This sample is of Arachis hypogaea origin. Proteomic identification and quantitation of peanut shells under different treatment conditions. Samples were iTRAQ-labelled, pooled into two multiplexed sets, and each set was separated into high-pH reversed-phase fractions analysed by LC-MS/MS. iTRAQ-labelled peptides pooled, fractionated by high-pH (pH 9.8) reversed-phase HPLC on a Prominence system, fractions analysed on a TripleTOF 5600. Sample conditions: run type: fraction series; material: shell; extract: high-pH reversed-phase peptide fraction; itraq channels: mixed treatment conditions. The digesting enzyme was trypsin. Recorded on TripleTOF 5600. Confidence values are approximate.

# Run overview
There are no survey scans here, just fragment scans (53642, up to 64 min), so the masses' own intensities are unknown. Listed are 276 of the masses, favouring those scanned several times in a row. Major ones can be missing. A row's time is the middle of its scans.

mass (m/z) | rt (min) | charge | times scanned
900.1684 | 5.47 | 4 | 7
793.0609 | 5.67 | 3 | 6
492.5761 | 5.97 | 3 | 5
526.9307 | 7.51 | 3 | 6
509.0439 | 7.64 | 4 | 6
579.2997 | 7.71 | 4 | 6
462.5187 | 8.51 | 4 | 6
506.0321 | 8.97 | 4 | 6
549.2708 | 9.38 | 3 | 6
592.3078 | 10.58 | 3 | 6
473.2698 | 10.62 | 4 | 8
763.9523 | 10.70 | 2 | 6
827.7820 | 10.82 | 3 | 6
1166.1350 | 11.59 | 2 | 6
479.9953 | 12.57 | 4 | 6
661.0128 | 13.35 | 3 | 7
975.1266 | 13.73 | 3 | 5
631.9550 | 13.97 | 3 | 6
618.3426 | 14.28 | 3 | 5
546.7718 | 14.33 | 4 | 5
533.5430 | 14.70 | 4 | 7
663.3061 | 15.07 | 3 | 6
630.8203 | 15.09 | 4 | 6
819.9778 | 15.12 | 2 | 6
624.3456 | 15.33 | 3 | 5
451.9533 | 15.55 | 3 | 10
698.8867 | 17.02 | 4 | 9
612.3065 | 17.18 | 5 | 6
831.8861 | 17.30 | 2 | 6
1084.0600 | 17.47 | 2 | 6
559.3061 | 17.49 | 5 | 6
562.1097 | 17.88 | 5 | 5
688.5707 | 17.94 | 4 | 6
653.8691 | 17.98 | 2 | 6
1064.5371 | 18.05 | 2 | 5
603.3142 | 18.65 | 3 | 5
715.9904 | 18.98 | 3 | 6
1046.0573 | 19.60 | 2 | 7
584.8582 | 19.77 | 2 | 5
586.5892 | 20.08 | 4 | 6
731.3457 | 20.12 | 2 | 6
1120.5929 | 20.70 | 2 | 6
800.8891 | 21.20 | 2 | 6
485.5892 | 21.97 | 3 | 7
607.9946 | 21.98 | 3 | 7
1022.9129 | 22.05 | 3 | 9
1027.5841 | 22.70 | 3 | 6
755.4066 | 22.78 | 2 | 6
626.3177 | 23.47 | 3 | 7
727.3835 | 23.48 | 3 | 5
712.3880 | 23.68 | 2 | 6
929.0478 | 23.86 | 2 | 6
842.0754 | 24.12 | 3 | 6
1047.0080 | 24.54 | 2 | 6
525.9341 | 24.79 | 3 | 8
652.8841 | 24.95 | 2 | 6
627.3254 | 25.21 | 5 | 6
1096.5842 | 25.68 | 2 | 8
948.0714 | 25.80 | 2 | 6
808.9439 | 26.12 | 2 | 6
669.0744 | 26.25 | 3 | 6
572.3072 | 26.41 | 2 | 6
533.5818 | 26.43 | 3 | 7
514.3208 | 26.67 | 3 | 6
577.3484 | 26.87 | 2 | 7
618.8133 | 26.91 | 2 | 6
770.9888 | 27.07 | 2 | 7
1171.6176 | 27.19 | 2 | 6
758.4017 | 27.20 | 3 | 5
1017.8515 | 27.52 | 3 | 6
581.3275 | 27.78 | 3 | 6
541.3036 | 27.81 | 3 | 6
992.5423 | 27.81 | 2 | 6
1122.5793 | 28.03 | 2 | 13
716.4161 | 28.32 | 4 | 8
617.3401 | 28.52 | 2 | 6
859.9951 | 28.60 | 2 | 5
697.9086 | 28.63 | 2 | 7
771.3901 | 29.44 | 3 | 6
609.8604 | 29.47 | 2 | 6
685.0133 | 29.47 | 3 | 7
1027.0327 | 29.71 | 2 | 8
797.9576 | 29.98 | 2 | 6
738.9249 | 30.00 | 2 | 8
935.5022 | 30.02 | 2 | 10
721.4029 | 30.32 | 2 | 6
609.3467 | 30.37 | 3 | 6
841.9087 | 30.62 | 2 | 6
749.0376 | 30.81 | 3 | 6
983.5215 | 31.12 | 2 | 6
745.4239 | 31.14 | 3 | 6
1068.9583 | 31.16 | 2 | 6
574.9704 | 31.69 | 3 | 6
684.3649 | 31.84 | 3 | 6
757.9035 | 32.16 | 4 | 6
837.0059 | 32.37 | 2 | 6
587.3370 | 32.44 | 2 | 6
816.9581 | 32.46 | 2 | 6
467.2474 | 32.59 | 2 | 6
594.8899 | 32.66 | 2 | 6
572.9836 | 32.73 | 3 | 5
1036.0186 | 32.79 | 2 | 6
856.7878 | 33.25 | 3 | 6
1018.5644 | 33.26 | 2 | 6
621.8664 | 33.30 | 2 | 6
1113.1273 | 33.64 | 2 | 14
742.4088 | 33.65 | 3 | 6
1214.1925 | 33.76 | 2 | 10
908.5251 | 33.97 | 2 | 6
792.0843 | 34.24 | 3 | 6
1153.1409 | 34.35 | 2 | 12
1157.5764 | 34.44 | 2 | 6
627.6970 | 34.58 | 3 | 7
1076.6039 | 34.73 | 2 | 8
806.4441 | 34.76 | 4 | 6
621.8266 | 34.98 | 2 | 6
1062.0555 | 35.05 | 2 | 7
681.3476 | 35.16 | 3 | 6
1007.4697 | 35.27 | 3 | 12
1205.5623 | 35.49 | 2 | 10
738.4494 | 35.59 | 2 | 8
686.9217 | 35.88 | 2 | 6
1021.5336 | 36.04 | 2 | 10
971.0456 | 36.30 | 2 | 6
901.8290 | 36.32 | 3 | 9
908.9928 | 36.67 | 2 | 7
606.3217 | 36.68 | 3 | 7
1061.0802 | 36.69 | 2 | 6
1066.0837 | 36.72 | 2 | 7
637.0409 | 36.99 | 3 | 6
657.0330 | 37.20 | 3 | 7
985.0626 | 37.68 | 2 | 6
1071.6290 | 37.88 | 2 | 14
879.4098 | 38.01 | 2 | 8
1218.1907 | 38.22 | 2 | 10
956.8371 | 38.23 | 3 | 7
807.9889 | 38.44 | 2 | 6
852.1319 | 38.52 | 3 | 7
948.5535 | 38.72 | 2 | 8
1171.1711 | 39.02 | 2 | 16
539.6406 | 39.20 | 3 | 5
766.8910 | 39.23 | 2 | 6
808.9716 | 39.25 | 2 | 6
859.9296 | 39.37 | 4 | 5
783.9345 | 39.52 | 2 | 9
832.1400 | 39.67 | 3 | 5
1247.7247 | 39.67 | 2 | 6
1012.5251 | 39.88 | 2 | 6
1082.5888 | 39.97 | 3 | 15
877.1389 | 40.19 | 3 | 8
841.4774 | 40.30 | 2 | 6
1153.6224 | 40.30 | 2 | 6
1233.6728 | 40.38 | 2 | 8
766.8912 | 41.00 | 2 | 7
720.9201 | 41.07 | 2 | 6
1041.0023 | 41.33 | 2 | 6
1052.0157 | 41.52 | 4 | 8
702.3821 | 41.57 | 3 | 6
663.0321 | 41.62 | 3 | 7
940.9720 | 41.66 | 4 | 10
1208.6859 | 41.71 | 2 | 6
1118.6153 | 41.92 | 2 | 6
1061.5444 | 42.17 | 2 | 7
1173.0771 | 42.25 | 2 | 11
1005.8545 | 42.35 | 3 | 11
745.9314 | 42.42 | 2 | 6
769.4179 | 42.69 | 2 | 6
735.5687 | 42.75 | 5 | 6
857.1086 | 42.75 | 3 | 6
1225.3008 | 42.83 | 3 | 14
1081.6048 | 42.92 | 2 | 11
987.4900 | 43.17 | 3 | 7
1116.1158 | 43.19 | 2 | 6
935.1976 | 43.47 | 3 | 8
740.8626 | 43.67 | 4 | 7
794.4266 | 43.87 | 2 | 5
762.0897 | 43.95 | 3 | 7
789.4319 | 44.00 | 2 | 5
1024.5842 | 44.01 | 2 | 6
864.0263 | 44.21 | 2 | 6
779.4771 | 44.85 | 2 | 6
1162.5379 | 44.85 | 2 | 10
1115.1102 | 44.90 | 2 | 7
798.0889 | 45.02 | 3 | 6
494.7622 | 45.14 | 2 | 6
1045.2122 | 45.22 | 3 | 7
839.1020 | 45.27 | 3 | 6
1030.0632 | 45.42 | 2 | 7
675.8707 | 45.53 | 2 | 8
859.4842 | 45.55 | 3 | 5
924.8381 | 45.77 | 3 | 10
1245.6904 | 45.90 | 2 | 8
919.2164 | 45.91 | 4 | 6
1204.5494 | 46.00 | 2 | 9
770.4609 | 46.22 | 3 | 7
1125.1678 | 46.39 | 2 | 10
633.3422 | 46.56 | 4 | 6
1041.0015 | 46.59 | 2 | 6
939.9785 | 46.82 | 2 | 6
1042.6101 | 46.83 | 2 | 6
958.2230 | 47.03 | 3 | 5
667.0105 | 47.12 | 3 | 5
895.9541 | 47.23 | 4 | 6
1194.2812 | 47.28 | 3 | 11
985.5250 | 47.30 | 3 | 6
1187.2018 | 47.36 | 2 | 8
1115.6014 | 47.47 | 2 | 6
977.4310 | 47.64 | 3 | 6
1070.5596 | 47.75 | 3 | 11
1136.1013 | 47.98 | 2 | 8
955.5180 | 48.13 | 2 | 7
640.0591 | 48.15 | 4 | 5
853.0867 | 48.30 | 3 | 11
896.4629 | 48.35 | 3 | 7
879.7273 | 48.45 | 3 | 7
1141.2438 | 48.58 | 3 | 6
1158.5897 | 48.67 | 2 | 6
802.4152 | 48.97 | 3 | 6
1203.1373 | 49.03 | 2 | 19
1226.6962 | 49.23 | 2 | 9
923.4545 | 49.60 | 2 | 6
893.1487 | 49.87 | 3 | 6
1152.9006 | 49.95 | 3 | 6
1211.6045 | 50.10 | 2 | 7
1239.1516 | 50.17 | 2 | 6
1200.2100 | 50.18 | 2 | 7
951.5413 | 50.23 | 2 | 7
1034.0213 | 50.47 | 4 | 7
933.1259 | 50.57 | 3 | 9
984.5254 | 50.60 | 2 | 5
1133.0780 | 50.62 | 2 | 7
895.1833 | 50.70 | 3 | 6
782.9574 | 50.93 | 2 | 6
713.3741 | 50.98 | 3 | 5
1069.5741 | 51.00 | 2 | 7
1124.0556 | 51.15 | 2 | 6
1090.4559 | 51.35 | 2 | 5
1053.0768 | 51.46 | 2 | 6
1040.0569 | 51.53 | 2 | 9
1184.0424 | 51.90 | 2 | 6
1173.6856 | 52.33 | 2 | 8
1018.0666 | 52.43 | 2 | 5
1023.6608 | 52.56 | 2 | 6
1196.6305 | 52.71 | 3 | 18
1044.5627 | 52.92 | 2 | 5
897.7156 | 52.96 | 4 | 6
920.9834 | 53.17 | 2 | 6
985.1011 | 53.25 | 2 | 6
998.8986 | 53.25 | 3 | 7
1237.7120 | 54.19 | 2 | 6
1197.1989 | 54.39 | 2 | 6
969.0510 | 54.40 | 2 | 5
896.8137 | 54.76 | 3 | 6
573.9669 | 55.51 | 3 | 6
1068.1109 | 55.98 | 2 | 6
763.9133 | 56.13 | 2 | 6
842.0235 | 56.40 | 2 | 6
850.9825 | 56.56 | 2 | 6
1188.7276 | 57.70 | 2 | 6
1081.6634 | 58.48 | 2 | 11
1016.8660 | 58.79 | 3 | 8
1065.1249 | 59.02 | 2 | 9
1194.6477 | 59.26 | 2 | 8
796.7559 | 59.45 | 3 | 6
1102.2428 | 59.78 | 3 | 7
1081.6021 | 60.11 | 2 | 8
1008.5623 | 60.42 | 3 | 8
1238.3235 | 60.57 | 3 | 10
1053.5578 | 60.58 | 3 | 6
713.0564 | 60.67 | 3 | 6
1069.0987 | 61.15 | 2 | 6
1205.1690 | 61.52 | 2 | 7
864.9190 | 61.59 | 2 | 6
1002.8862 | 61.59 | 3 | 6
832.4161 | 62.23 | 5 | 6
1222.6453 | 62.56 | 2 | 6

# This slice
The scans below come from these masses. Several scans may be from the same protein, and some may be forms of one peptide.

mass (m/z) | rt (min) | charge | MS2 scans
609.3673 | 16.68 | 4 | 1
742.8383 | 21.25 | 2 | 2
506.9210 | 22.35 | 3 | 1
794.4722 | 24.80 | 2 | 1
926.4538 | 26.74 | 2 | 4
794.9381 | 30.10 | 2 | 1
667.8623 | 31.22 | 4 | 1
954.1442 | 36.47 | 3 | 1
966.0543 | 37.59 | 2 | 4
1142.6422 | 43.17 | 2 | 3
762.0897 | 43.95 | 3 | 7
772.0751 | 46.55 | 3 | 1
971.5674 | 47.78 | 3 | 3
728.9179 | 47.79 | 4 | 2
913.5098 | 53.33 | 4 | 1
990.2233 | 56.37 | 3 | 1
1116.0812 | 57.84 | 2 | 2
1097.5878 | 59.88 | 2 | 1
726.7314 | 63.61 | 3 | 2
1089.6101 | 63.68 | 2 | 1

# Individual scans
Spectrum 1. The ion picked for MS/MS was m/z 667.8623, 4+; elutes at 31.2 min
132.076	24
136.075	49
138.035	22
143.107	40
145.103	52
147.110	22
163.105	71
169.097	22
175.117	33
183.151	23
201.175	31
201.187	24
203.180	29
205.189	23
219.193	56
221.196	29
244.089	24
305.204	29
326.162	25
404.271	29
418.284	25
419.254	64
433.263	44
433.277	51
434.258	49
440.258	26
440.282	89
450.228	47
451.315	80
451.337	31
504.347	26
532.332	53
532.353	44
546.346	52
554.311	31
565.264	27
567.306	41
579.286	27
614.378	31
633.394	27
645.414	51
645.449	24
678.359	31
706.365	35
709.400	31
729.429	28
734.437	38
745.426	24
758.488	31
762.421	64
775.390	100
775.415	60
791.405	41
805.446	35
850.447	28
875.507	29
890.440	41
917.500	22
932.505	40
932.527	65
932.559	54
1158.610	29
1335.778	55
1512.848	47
Match: no peptide assigned

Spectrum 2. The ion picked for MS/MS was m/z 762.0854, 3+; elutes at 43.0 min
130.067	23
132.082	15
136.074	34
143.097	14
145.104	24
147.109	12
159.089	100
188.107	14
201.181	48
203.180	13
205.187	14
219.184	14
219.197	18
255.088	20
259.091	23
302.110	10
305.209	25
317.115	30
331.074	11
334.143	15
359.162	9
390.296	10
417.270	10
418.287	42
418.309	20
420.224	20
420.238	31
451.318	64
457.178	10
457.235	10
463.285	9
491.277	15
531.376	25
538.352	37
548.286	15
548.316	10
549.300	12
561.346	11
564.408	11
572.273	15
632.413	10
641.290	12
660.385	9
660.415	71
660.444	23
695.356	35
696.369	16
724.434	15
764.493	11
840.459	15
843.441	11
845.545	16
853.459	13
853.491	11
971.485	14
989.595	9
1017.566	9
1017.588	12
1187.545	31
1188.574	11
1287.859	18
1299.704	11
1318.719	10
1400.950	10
Match: (itraq8)-LLEPPYVDSLEWSK(itraq8) 0.50 or (itraq8)-LLEPPYVDSIEWSK(itraq8) 0.50
I/L variants: identical fragment masses.
Annotated peaks under the best match: {"y1": 451.32, "y2": 538.35, "y3": 724.43, "y4": 853.46, "b2": 531.38, "b3": 660.42, "b6": 1017.59, "b9": 1318.72, "a1": 390.30, "a6": 989.60, "PPYVD internal": 572.27, "Y immonium": 136.07, "W immonium": 159.09, "intact tag": 305.21}

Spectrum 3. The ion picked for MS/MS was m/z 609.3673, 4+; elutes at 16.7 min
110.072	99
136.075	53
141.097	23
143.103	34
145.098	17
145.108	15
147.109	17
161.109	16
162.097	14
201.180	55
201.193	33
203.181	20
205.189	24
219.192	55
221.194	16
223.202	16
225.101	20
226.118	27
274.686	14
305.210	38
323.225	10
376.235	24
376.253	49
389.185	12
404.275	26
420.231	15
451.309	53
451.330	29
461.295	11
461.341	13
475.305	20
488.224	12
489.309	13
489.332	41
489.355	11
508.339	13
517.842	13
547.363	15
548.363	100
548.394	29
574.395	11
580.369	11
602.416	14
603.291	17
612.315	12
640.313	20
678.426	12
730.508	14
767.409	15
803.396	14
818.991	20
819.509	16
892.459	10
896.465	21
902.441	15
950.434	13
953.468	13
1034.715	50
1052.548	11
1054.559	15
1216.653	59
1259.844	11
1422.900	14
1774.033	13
Match: (itraq8)-AIIK(itraq8)PQYVDHIPK(itraq8) 0.99
Annotated peaks: {"y2": 548.36, "y2²⁺": 274.69, "b1": 376.25, "b2": 489.33, "b3": 602.42, "b4": 1034.72, "b6": 1259.84, "b7": 1422.90, "b9²⁺": 818.99, "b10": 1774.03, "a2": 461.34, "H immonium": 110.07, "Y immonium": 136.08, "intact tag": 305.21}

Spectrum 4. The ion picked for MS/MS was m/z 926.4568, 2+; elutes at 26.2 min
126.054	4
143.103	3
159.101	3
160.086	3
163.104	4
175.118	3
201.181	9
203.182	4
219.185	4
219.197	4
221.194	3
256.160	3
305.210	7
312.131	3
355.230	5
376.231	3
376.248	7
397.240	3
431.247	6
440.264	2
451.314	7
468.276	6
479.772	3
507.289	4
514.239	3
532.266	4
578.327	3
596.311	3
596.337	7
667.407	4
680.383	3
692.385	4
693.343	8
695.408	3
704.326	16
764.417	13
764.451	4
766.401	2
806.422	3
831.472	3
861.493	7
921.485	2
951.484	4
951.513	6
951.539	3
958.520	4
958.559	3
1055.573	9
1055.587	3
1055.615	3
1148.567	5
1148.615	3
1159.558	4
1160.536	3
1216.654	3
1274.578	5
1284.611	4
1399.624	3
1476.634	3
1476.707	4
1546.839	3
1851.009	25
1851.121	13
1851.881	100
Match: (itraq8)-AMADLNLN(deam)GDRIED 0.65 or something unlisted 0.35
Annotated peaks: {"y4": 532.27, "y6": 704.33, "y10": 1159.56, "y11": 1274.58, "b1": 376.25, "b2": 507.29, "b3": 578.33, "b4": 693.34, "intact tag": 305.21}

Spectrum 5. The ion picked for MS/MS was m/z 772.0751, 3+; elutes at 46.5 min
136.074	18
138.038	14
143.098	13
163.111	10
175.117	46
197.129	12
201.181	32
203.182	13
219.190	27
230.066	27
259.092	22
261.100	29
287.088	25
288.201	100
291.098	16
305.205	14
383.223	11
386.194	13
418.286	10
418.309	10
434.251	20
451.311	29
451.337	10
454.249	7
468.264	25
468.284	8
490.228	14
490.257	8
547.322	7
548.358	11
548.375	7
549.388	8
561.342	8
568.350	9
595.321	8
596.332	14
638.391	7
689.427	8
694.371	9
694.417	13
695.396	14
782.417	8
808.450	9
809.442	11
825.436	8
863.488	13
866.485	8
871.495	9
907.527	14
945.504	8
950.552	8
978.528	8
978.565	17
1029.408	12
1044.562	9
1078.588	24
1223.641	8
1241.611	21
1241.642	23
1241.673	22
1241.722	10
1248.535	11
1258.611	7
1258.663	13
Match: (itraq8)-EFINVAMNIDPEWK(itraq8) 0.90
Annotated peaks: {"y1": 451.31, "y4": 863.49, "y5": 978.53, "b1": 434.25, "b3": 694.42, "b4": 808.45, "b5": 907.53, "b6": 978.57, "b8": 1223.64}

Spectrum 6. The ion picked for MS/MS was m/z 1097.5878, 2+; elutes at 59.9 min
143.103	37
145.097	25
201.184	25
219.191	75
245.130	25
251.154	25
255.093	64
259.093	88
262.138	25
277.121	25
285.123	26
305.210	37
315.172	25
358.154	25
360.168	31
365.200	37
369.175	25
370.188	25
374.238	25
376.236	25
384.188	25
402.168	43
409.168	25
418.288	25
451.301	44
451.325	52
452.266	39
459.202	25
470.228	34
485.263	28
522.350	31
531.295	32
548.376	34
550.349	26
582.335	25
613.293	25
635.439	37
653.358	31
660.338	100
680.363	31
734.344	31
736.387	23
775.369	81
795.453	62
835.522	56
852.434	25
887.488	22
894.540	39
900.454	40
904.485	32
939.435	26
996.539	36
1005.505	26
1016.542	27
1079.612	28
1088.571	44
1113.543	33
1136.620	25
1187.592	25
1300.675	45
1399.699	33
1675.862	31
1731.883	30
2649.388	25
Match: (itraq8)-FTLEVLEAIVN(deam)EIGADR 0.75 or something unlisted 0.25
Annotated peaks: {"y5": 531.30, "y6": 660.34, "y7": 775.37, "y11": 1187.59, "y12": 1300.68, "b4": 795.45, "b5": 894.54, "y9-H2O²⁺": 485.26}

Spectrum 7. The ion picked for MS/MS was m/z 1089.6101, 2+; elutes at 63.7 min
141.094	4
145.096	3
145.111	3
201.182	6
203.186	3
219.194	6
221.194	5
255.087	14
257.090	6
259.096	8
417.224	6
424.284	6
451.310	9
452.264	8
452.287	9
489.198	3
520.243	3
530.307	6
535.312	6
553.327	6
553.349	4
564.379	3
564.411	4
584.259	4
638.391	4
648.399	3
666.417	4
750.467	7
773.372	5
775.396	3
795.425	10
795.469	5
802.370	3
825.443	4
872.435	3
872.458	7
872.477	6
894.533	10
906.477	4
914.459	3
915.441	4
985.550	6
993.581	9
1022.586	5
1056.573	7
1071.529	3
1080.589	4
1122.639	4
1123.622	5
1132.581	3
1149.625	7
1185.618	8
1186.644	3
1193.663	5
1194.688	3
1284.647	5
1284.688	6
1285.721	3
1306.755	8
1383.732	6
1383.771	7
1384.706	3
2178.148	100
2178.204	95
Match: (itraq8)-FTLEVVEAIVNEIGANR 0.99
Annotated peaks: {"y4": 417.22, "y5": 530.31, "y8": 872.46, "y9": 985.55, "y10": 1056.57, "y11": 1185.62, "y12": 1284.69, "y13": 1383.77, "b1": 452.29, "b2": 553.33, "b3": 666.42, "b4": 795.47, "b5": 894.53, "b6": 993.58, "b7": 1122.64, "b8": 1193.66, "b9": 1306.76, "b2-H2O": 535.31, "b3-H2O": 648.40, "a1": 424.28, "precursor-H2O²⁺": 1080.59, "precursor": 2178.20}

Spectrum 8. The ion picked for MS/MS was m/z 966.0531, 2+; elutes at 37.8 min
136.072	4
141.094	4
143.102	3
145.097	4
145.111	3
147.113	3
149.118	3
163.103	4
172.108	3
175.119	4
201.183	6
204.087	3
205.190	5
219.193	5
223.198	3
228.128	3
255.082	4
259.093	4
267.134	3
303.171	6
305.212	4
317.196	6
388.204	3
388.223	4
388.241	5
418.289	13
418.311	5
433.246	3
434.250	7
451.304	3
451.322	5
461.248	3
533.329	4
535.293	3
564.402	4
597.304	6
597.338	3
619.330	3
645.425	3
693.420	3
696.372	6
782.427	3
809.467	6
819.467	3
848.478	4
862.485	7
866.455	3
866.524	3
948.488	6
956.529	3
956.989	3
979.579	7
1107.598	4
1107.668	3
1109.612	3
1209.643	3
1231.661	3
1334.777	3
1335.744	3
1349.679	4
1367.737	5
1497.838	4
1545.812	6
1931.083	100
Match: (itraq8)-EYVLGLQMELK(itraq8) 0.90
Annotated peaks: {"y1": 451.32, "y2": 564.40, "y9": 1334.78, "y10": 1497.84, "b1": 434.25, "b4": 809.47, "b6": 979.58, "b9": 1367.74, "b5-H2O": 848.48, "intact tag": 305.21}

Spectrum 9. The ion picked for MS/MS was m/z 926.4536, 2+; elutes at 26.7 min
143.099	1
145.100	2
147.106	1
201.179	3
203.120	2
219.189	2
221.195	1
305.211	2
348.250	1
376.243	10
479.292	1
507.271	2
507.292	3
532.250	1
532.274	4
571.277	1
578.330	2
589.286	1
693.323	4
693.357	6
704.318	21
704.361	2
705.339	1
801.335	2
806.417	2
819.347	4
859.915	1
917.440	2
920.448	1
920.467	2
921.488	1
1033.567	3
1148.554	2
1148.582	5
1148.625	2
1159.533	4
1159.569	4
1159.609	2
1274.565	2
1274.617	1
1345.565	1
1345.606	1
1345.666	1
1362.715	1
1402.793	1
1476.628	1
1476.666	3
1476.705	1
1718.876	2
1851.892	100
Match: (itraq8)-AMADLNLN(deam)GDRIED 0.99
Annotated peaks: {"y4": 532.27, "y6": 704.32, "y7": 819.35, "y10": 1159.57, "y11": 1274.57, "y12": 1345.61, "y13": 1476.67, "b1": 376.24, "b2": 507.29, "b3": 578.33, "b4": 693.36, "b6": 920.47, "b7": 1033.57, "b8": 1148.58, "b13": 1718.88, "y7-H2O": 801.34, "y10-H2O²⁺": 571.28, "a1": 348.25, "a2": 479.29, "precursor-H2O²⁺": 917.44, "intact tag": 305.21}

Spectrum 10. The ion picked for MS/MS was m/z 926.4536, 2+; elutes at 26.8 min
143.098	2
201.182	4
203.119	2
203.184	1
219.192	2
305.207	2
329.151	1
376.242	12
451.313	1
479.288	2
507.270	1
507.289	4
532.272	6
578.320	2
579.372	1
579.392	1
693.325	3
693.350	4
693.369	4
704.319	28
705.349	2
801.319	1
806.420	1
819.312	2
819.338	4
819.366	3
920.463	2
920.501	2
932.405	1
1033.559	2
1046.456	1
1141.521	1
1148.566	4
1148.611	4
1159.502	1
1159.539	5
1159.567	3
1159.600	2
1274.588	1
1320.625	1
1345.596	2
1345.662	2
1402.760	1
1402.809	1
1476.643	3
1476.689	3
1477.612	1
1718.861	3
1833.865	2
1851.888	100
Same precursor as scan 9 and at about the same time. Shared peaks include that scan's b13, y4, y6, y7, y10, y11, y12 and y13.
Match: (itraq8)-AMADLNLN(deam)GDRIED 0.99
Annotated peaks: {"y4": 532.27, "y6": 704.32, "y7": 819.34, "y9": 1046.46, "y10": 1159.57, "y11": 1274.59, "y12": 1345.60, "y13": 1476.64, "b1": 376.24, "b2": 507.29, "b3": 578.32, "b4": 693.35, "b5": 806.42, "b6": 920.46, "b7": 1033.56, "b8": 1148.61, "b10": 1320.63, "b13": 1718.86, "y7-H2O": 801.32, "y10-H2O": 1141.52, "a2": 479.29, "precursor": 1851.89}

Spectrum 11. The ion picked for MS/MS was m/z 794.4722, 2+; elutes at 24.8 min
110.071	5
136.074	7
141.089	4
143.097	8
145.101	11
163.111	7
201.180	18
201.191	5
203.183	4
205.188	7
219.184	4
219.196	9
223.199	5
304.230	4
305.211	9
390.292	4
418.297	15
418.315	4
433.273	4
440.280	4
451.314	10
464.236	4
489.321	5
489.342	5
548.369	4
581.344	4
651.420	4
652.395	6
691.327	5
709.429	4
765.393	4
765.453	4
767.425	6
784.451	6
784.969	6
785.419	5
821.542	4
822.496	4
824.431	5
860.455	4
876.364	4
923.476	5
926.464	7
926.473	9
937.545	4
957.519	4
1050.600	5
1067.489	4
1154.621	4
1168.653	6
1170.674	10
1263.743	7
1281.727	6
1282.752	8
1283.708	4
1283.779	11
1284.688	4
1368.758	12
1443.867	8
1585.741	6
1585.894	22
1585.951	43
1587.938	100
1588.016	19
Match: (itraq8)-LAYDGLLSK(itraq8) 0.90
Annotated peaks: {"y1": 451.31, "y5": 821.54, "y8": 1170.67, "b1": 418.30, "b2": 489.34, "b3": 652.40, "b4": 767.43, "b5": 824.43, "b6": 937.55, "b7": 1050.60, "Y immonium": 136.07, "intact tag": 305.21}

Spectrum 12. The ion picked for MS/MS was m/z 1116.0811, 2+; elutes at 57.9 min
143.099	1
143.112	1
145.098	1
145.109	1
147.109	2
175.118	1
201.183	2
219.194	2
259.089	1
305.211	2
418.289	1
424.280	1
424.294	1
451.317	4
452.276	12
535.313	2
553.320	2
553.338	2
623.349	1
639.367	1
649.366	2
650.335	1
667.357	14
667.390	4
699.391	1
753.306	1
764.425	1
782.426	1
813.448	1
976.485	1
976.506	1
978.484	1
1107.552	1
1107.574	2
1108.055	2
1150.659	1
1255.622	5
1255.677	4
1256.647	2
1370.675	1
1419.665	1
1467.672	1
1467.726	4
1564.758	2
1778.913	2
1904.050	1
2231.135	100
Match: (itraq8)-FTNPPDWQEILTYFR 0.99
Annotated peaks: {"y1": 175.12, "y5": 699.39, "y9": 1255.62, "y10": 1370.68, "y11": 1467.73, "y12": 1564.76, "b1": 452.28, "b2": 553.32, "b4": 764.43, "b6": 976.51, "b9": 1419.67, "b2-H2O": 535.31, "b3-H2O": 649.37, "b3-NH3": 650.34, "a1": 424.28, "a3": 639.37, "precursor-NH3²⁺": 1107.55, "precursor": 2231.14, "intact tag": 305.21, "precursor-NH3²⁺+i": 1108.06}

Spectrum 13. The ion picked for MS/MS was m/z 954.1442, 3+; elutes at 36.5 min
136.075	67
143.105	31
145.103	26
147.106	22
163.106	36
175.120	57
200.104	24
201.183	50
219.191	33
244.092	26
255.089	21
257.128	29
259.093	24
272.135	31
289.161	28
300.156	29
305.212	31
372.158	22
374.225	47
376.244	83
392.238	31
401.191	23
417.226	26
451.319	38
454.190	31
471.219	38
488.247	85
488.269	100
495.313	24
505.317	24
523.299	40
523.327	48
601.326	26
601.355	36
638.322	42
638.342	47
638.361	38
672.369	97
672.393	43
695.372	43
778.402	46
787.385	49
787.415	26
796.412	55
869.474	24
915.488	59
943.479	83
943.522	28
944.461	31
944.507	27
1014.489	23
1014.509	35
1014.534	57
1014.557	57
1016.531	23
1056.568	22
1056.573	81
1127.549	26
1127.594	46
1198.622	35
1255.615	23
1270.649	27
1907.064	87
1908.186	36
Match: (itraq8)-AFN(deam)GTFIAAGGYDQQGGIDAIAQNR 0.99
Annotated peaks: {"y1": 175.12, "y2": 289.16, "y3": 417.23, "y6": 672.37, "y7": 787.42, "y10": 1014.53, "y12": 1270.65, "b1": 376.24, "b2": 523.33, "b3": 638.34, "b4": 695.37, "b5": 796.41, "b6": 943.48, "b7": 1056.57, "b8": 1127.59, "b9": 1198.62, "y2-NH3": 272.14, "b2-H2O": 505.32, "b5-H2O": 778.40, "a6": 915.49, "AAG internal": 200.10, "IDA internal": 300.16, "Y immonium": 136.08, "intact tag": 305.21}

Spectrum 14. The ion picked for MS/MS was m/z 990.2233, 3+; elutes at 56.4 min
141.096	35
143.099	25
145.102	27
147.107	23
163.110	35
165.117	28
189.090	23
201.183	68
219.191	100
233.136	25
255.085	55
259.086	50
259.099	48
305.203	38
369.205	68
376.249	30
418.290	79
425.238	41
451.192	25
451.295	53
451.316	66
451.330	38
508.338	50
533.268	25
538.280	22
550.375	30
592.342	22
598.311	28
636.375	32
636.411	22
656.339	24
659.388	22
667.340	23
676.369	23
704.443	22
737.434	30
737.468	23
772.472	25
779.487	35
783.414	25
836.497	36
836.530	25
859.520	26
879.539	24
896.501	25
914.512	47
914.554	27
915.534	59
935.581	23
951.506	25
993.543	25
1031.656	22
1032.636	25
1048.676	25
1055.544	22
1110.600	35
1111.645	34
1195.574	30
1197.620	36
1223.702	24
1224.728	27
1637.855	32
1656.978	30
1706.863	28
Match: (itraq8)-ITFTFPVIN(deam)SSAYTALVVTGAGK(itraq8) selected as M+2 0.45 or (itraq8)-ITFTFPVINSSAYTALVVTGAGK(itraq8) selected as M+3 0.40
Either deamidation, or the instrument picked a heavier isotope.
Annotated peaks under the best match: {"y1": 451.32, "y2": 508.34, "y5": 737.43, "y6": 836.53, "y7": 935.58, "y8": 1048.68, "b1": 418.29, "b5": 914.51, "y8-NH3": 1031.66, "b5-H2O": 896.50}

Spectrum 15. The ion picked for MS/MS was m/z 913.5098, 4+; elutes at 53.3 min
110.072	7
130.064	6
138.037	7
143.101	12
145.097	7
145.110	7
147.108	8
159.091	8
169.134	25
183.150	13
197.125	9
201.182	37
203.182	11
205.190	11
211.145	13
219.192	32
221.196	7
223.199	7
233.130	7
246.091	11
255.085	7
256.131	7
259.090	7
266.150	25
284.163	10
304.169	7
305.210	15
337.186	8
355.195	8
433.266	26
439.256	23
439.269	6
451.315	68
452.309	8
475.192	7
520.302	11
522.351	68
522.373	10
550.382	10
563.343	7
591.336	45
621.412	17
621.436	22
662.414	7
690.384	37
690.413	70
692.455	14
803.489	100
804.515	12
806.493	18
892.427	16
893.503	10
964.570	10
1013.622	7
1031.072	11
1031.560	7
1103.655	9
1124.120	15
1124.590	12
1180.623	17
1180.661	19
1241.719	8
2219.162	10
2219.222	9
Match: (itraq8)-QSAVIPLLDLAQQQHGGWLPVSAMNAVAK(itraq8) 0.99
Annotated peaks: {"y1": 451.32, "y2": 522.35, "y3": 621.44, "y4": 692.46, "y5": 806.49, "b1": 433.27, "b2": 520.30, "b3": 591.34, "b4": 690.41, "b5": 803.49, "b7": 1013.62, "b9": 1241.72, "b17²⁺": 1031.07, "b18²⁺": 1124.12, "b19²⁺": 1180.66, "a3": 563.34, "a4": 662.41, "PV-CO internal": 169.13, "IP-CO internal": 183.15, "PV internal": 197.13, "IP internal": 211.15, "MN internal": 246.09, "PVSA internal": 355.20, "PLLD internal": 439.26, "H immonium": 110.07, "W immonium": 159.09, "intact tag": 305.21}

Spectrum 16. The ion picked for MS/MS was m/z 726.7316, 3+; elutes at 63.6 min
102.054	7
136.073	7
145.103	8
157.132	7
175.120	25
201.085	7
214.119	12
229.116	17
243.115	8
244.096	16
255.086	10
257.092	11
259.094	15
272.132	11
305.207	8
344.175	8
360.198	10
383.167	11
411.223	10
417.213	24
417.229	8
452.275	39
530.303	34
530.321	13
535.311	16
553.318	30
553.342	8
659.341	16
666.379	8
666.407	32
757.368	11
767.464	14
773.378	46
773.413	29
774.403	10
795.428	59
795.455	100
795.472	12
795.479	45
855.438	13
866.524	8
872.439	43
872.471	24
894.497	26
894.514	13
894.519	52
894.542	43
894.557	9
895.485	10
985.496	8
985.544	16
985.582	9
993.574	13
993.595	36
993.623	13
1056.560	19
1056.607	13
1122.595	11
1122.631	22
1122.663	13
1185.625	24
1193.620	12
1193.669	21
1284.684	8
Same neutral mass as scan 7, in a different charge state and at about the same time. The peaks in common include scan 7's b8, y4, y5, y8, y9, y10, y11 and y12.
Match: (itraq8)-FTLEVVEAIVNEIGANR 0.99
Annotated peaks: {"y1": 175.12, "y3": 360.20, "y4": 417.21, "y5": 530.30, "y6": 659.34, "y7": 773.38, "y8": 872.47, "y9": 985.54, "y10": 1056.56, "y11": 1185.63, "y12": 1284.68, "b1": 452.28, "b2": 553.32, "b3": 666.41, "b4": 795.46, "b5": 894.52, "b6": 993.60, "b7": 1122.63, "b8": 1193.67, "y2-NH3": 272.13, "y8-NH3": 855.44, "b2-H2O": 535.31, "a5": 866.52, "EA internal": 201.09, "VN internal": 214.12, "EV internal": 229.12, "E immonium": 102.05}

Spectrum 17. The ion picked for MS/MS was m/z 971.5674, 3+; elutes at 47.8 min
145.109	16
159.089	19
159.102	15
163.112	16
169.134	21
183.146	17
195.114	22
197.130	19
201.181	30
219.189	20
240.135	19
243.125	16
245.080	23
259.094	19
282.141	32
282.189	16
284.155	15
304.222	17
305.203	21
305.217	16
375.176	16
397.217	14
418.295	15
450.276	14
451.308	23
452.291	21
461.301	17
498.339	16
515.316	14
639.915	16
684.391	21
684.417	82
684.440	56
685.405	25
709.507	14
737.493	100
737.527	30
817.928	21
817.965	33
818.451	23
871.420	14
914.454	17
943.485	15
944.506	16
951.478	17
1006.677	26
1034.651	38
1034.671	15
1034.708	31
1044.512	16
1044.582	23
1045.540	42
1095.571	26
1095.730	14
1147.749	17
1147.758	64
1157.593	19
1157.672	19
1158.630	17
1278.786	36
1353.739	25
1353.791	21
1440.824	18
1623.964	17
Match: (itraq8)-K(itraq8)PSLLMPPSPVITSGDWPLLR 0.90
Annotated peaks: {"y4": 498.34, "y5": 684.42, "y8": 943.49, "y12": 1353.74, "y15²⁺": 817.97, "b1": 737.53, "b3²⁺": 461.30, "b4": 1034.67, "b5": 1147.76, "b6": 1278.79, "b6²⁺": 639.92, "b3-H2O²⁺": 452.29, "a1": 709.51, "W immonium": 159.09}

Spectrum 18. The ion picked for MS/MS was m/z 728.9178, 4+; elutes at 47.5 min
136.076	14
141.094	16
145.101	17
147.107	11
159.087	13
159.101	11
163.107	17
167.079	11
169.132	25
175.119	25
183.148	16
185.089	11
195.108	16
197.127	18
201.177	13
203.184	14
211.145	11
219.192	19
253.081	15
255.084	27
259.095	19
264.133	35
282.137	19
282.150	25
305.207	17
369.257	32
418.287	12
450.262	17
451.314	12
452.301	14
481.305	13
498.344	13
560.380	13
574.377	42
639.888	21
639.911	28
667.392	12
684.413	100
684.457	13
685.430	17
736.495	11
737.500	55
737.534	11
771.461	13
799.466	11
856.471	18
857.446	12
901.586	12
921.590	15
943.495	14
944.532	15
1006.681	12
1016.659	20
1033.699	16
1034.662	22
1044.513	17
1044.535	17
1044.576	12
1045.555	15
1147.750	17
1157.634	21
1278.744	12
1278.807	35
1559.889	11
The same neutral mass as scan 17, in a different charge state and at about the same time. Recurring here: that scan's b4, b5, b6, b6²⁺, y4, y5 and y8.
Match: (itraq8)-K(itraq8)PSLLMPPSPVITSGDWPLLR 0.99
Annotated peaks: {"y1": 175.12, "y4": 498.34, "y5": 684.41, "y7": 856.47, "y8": 943.50, "y9": 1044.54, "y10": 1157.63, "b1": 737.50, "b1²⁺": 369.26, "b3": 921.59, "b4": 1034.66, "b5": 1147.75, "b5²⁺": 574.38, "b6": 1278.81, "b6²⁺": 639.91, "y4-NH3": 481.31, "y5-NH3": 667.39, "b3-H2O²⁺": 452.30, "b4-H2O": 1016.66, "b9-H2O²⁺": 771.46, "a4": 1006.68, "PS-H2O internal": 167.08, "PV-CO internal": 169.13, "PS internal": 185.09, "PV internal": 197.13}

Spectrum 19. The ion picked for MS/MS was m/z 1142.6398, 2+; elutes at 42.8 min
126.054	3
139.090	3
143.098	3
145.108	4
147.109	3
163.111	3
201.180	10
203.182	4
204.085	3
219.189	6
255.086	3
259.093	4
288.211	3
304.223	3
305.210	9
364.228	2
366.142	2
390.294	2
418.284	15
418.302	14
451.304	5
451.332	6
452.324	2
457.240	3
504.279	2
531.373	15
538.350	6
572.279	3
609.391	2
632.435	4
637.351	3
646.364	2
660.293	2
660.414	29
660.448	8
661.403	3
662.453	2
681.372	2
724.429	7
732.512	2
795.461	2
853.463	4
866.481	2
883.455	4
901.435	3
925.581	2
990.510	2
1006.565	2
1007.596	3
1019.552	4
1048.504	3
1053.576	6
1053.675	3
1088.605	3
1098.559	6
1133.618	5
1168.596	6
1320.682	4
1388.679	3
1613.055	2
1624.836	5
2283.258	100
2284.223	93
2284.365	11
Match: (itraq8)-LLEPPYVDSLEWSK(itraq8) 0.50 or (itraq8)-LLEPPYVDSIEWSK(itraq8) 0.50
I/L variants: identical fragment masses.
Annotated peaks under the best match: {"y2": 538.35, "y3": 724.43, "y4": 853.46, "y6": 1053.58, "y7": 1168.60, "y11": 1624.84, "b1": 418.30, "b2": 531.37, "b3": 660.41, "a1": 390.29, "a3": 632.44, "precursor-H2O²⁺": 1133.62, "PPYV internal": 457.24, "intact tag": 305.21}

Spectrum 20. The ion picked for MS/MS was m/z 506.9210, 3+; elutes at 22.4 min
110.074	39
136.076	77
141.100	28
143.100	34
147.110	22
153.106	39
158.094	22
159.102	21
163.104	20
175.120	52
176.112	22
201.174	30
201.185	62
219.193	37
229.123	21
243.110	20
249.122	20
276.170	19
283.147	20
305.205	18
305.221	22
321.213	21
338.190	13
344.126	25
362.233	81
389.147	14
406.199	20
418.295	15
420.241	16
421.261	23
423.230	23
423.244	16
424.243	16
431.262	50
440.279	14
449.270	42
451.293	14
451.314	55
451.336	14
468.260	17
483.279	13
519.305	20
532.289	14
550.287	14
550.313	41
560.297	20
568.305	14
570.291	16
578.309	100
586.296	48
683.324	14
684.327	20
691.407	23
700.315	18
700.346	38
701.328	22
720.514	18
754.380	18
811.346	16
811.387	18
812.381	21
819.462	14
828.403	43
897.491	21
Match: (itraq8)-GSELQNYFTR 0.99
Annotated peaks: {"y1": 175.12, "y2": 276.17, "y3": 423.23, "y4": 586.30, "y5": 700.35, "y6": 828.40, "b1": 362.23, "b2": 449.27, "b3": 578.31, "b5": 819.46, "y1-NH3": 158.09, "y5-NH3": 683.32, "y6-NH3": 811.39, "b2-H2O": 431.26, "b3-H2O": 560.30, "a3": 550.31, "QN internal": 243.11, "Y immonium": 136.08}

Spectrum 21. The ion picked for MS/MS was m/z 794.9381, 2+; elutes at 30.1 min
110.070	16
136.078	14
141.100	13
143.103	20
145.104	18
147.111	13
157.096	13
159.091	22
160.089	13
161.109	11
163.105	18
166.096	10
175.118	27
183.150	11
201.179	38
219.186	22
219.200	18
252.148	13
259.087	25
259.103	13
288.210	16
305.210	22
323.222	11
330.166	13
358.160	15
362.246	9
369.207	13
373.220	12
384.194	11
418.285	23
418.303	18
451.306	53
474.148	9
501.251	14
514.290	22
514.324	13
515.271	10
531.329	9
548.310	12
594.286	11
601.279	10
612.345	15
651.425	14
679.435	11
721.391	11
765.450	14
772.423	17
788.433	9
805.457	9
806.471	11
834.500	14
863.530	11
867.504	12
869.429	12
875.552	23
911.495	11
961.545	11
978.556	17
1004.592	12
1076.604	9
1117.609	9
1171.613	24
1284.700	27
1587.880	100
Match: (itraq8)-LFLANPDLPER 0.90
Annotated peaks: {"y1": 175.12, "y4": 514.29, "y10": 1171.61, "b1": 418.30, "b5": 863.53, "y3-NH3": 384.19}

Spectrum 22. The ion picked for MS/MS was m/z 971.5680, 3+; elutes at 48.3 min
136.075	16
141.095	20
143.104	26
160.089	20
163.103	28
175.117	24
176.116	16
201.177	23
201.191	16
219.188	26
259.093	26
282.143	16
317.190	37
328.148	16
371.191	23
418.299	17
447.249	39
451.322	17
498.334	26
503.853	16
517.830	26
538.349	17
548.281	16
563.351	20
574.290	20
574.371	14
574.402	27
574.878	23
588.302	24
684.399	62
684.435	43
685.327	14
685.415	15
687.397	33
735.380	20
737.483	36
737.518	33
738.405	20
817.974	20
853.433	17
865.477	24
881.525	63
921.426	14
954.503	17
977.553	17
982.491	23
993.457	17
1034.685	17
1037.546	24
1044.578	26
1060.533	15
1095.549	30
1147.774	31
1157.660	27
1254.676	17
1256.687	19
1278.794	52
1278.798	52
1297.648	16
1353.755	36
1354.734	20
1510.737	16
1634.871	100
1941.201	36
Same precursor as scan 17. Recurring here: that scan's b1, b4, b5, b6, y4 and y12.
Match: (itraq8)-K(itraq8)PSLLMPPSPVITSGDWPLLR 0.90
Annotated peaks: {"y1": 175.12, "y4": 498.33, "y11": 1256.69, "y12": 1353.76, "y15": 1634.87, "b1": 737.52, "b4": 1034.69, "b5": 1147.77, "b6": 1278.80, "PPS internal": 282.14}

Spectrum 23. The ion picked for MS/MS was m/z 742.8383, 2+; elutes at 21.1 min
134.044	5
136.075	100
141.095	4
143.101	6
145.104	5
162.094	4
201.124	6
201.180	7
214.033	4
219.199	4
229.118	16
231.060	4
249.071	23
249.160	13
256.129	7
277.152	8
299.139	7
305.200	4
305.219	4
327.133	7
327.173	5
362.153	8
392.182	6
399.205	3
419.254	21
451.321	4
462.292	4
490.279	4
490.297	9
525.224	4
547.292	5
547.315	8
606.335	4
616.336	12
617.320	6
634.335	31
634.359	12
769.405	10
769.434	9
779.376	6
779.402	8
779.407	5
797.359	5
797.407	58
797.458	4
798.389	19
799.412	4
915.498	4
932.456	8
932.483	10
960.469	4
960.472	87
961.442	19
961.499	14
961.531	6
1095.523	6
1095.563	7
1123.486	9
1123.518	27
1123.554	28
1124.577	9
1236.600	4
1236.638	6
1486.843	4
Match: (itraq8)-NAGSYYYLDD 0.99
Annotated peaks: {"y1": 134.04, "y2": 249.07, "y3": 362.15, "y4": 525.22, "b1": 419.25, "b2": 490.30, "b3": 547.32, "b4": 634.34, "b5": 797.41, "b6": 960.47, "b7": 1123.55, "b8": 1236.64, "y2-H2O": 231.06, "b4-H2O": 616.34, "b4-NH3": 617.32, "b5-H2O": 779.40, "a2": 462.29, "a6": 932.48, "LD-CO internal": 201.12, "LD internal": 229.12, "YL-CO internal": 249.16, "YL internal": 277.15, "YY-CO internal": 299.14, "YY internal": 327.13, "YLD internal": 392.18, "Y immonium": 136.08}

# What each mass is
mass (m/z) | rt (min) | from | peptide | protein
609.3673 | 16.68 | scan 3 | (itraq8)-AIIK(itraq8)PQYVDHIPK(itraq8) | ABC transporter E family member (A0A444WV33)
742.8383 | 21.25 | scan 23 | (itraq8)-NAGSYYYLDD | ABC transporter E family member (A0A444WV33)
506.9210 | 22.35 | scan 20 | (itraq8)-GSELQNYFTR | ABC transporter E family member (A0A444WV33)
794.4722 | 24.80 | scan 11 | (itraq8)-LAYDGLLSK(itraq8) | Probable 6-phosphogluconolactonase (A0A444XRV6)
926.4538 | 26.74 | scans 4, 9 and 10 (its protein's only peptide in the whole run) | (itraq8)-AMADLNLN(deam)GDRIED | Pyridoxal 5'-phosphate synthase-like subunit PDX1 (A0A444XCB7) (rests on one peptide)
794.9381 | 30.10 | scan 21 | (itraq8)-LFLANPDLPER | NADH:flavin oxidoreductase/NADH oxidase N-terminal domain-containing protein (A0A445CWS4)
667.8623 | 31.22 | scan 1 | unknown | -
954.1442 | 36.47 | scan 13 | (itraq8)-AFN(deam)GTFIAAGGYDQQGGIDAIAQNR | NADH:flavin oxidoreductase/NADH oxidase N-terminal domain-containing protein (A0A445CWS4)
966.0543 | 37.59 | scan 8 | (itraq8)-EYVLGLQMELK(itraq8) | Coatomer subunit alpha (A0A445BY27)
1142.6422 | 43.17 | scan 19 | (itraq8)-LLEPPYVDSLEWSK(itraq8) (I or L uncertain) | Probable 6-phosphogluconolactonase (A0A444XRV6)
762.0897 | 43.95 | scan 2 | (itraq8)-LLEPPYVDSLEWSK(itraq8) (I or L uncertain) | Probable 6-phosphogluconolactonase (A0A444XRV6)
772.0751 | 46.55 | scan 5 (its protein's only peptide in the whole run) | (itraq8)-EFINVAMNIDPEWK(itraq8) | Asparagine synthetase [glutamine-hydrolyzing] (A0A444YB10) (rests on one peptide)
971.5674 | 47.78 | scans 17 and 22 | (itraq8)-K(itraq8)PSLLMPPSPVITSGDWPLLR | Coatomer subunit alpha (A0A445BY27)
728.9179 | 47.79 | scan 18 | (itraq8)-K(itraq8)PSLLMPPSPVITSGDWPLLR | Coatomer subunit alpha (A0A445BY27)
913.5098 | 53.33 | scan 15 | (itraq8)-QSAVIPLLDLAQQQHGGWLPVSAMNAVAK(itraq8) | Large ribosomal subunit protein uL30 N-terminal eukaryotes domain-containing protein (A0A445BU40)
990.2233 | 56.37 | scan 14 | (itraq8)-ITFTFPVIN(deam)SSAYTALVVTGAGK(itraq8) selected as M+2 (uncertain) | Probable 6-phosphogluconolactonase (A0A444XRV6)
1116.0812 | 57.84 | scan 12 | (itraq8)-FTNPPDWQEILTYFR | ABC transporter E family member (A0A444WV33)
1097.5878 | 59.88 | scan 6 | (itraq8)-FTLEVLEAIVN(deam)EIGADR (uncertain) | NADH:flavin oxidoreductase/NADH oxidase N-terminal domain-containing protein (A0A445CWS4), if the peptide is right
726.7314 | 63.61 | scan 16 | (itraq8)-FTLEVVEAIVNEIGANR | a variant or close relative of NADH:flavin oxidoreductase/NADH oxidase N-terminal domain-containing protein (A0A445CWS4)
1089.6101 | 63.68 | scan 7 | (itraq8)-FTLEVVEAIVNEIGANR | a variant or close relative of NADH:flavin oxidoreductase/NADH oxidase N-terminal domain-containing protein (A0A445CWS4)

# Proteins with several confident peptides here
- Scans 2, 11, 14 and 19: 3 peptides of Probable 6-phosphogluconolactonase (Ahy_B09g098674, A0A444XRV6). These scans cover residues 118-131, 153-161 and 253-275 of its 315 residues.
- Scans 3, 12, 20 and 23: 4 peptides of ABC transporter E family member (Ahy_Scaffold1g107279, A0A444WV33). These scans cover residues 134-158, 166-178 and 597-606 of its 606 residues.
- Scans 7, 13, 16 and 21: 3 peptides of NADH:flavin oxidoreductase/NADH oxidase N-terminal domain-containing protein (Ahy_A06g030606, A0A445CWS4) or of its close relatives. Scan 6 may belong here too.
- Scans 8, 17, 18 and 22: 2 peptides of Coatomer subunit alpha (Ahy_A08g040049, A0A445BY27). These scans cover residues 793-813 and 1057-1067 of its 1219 residues.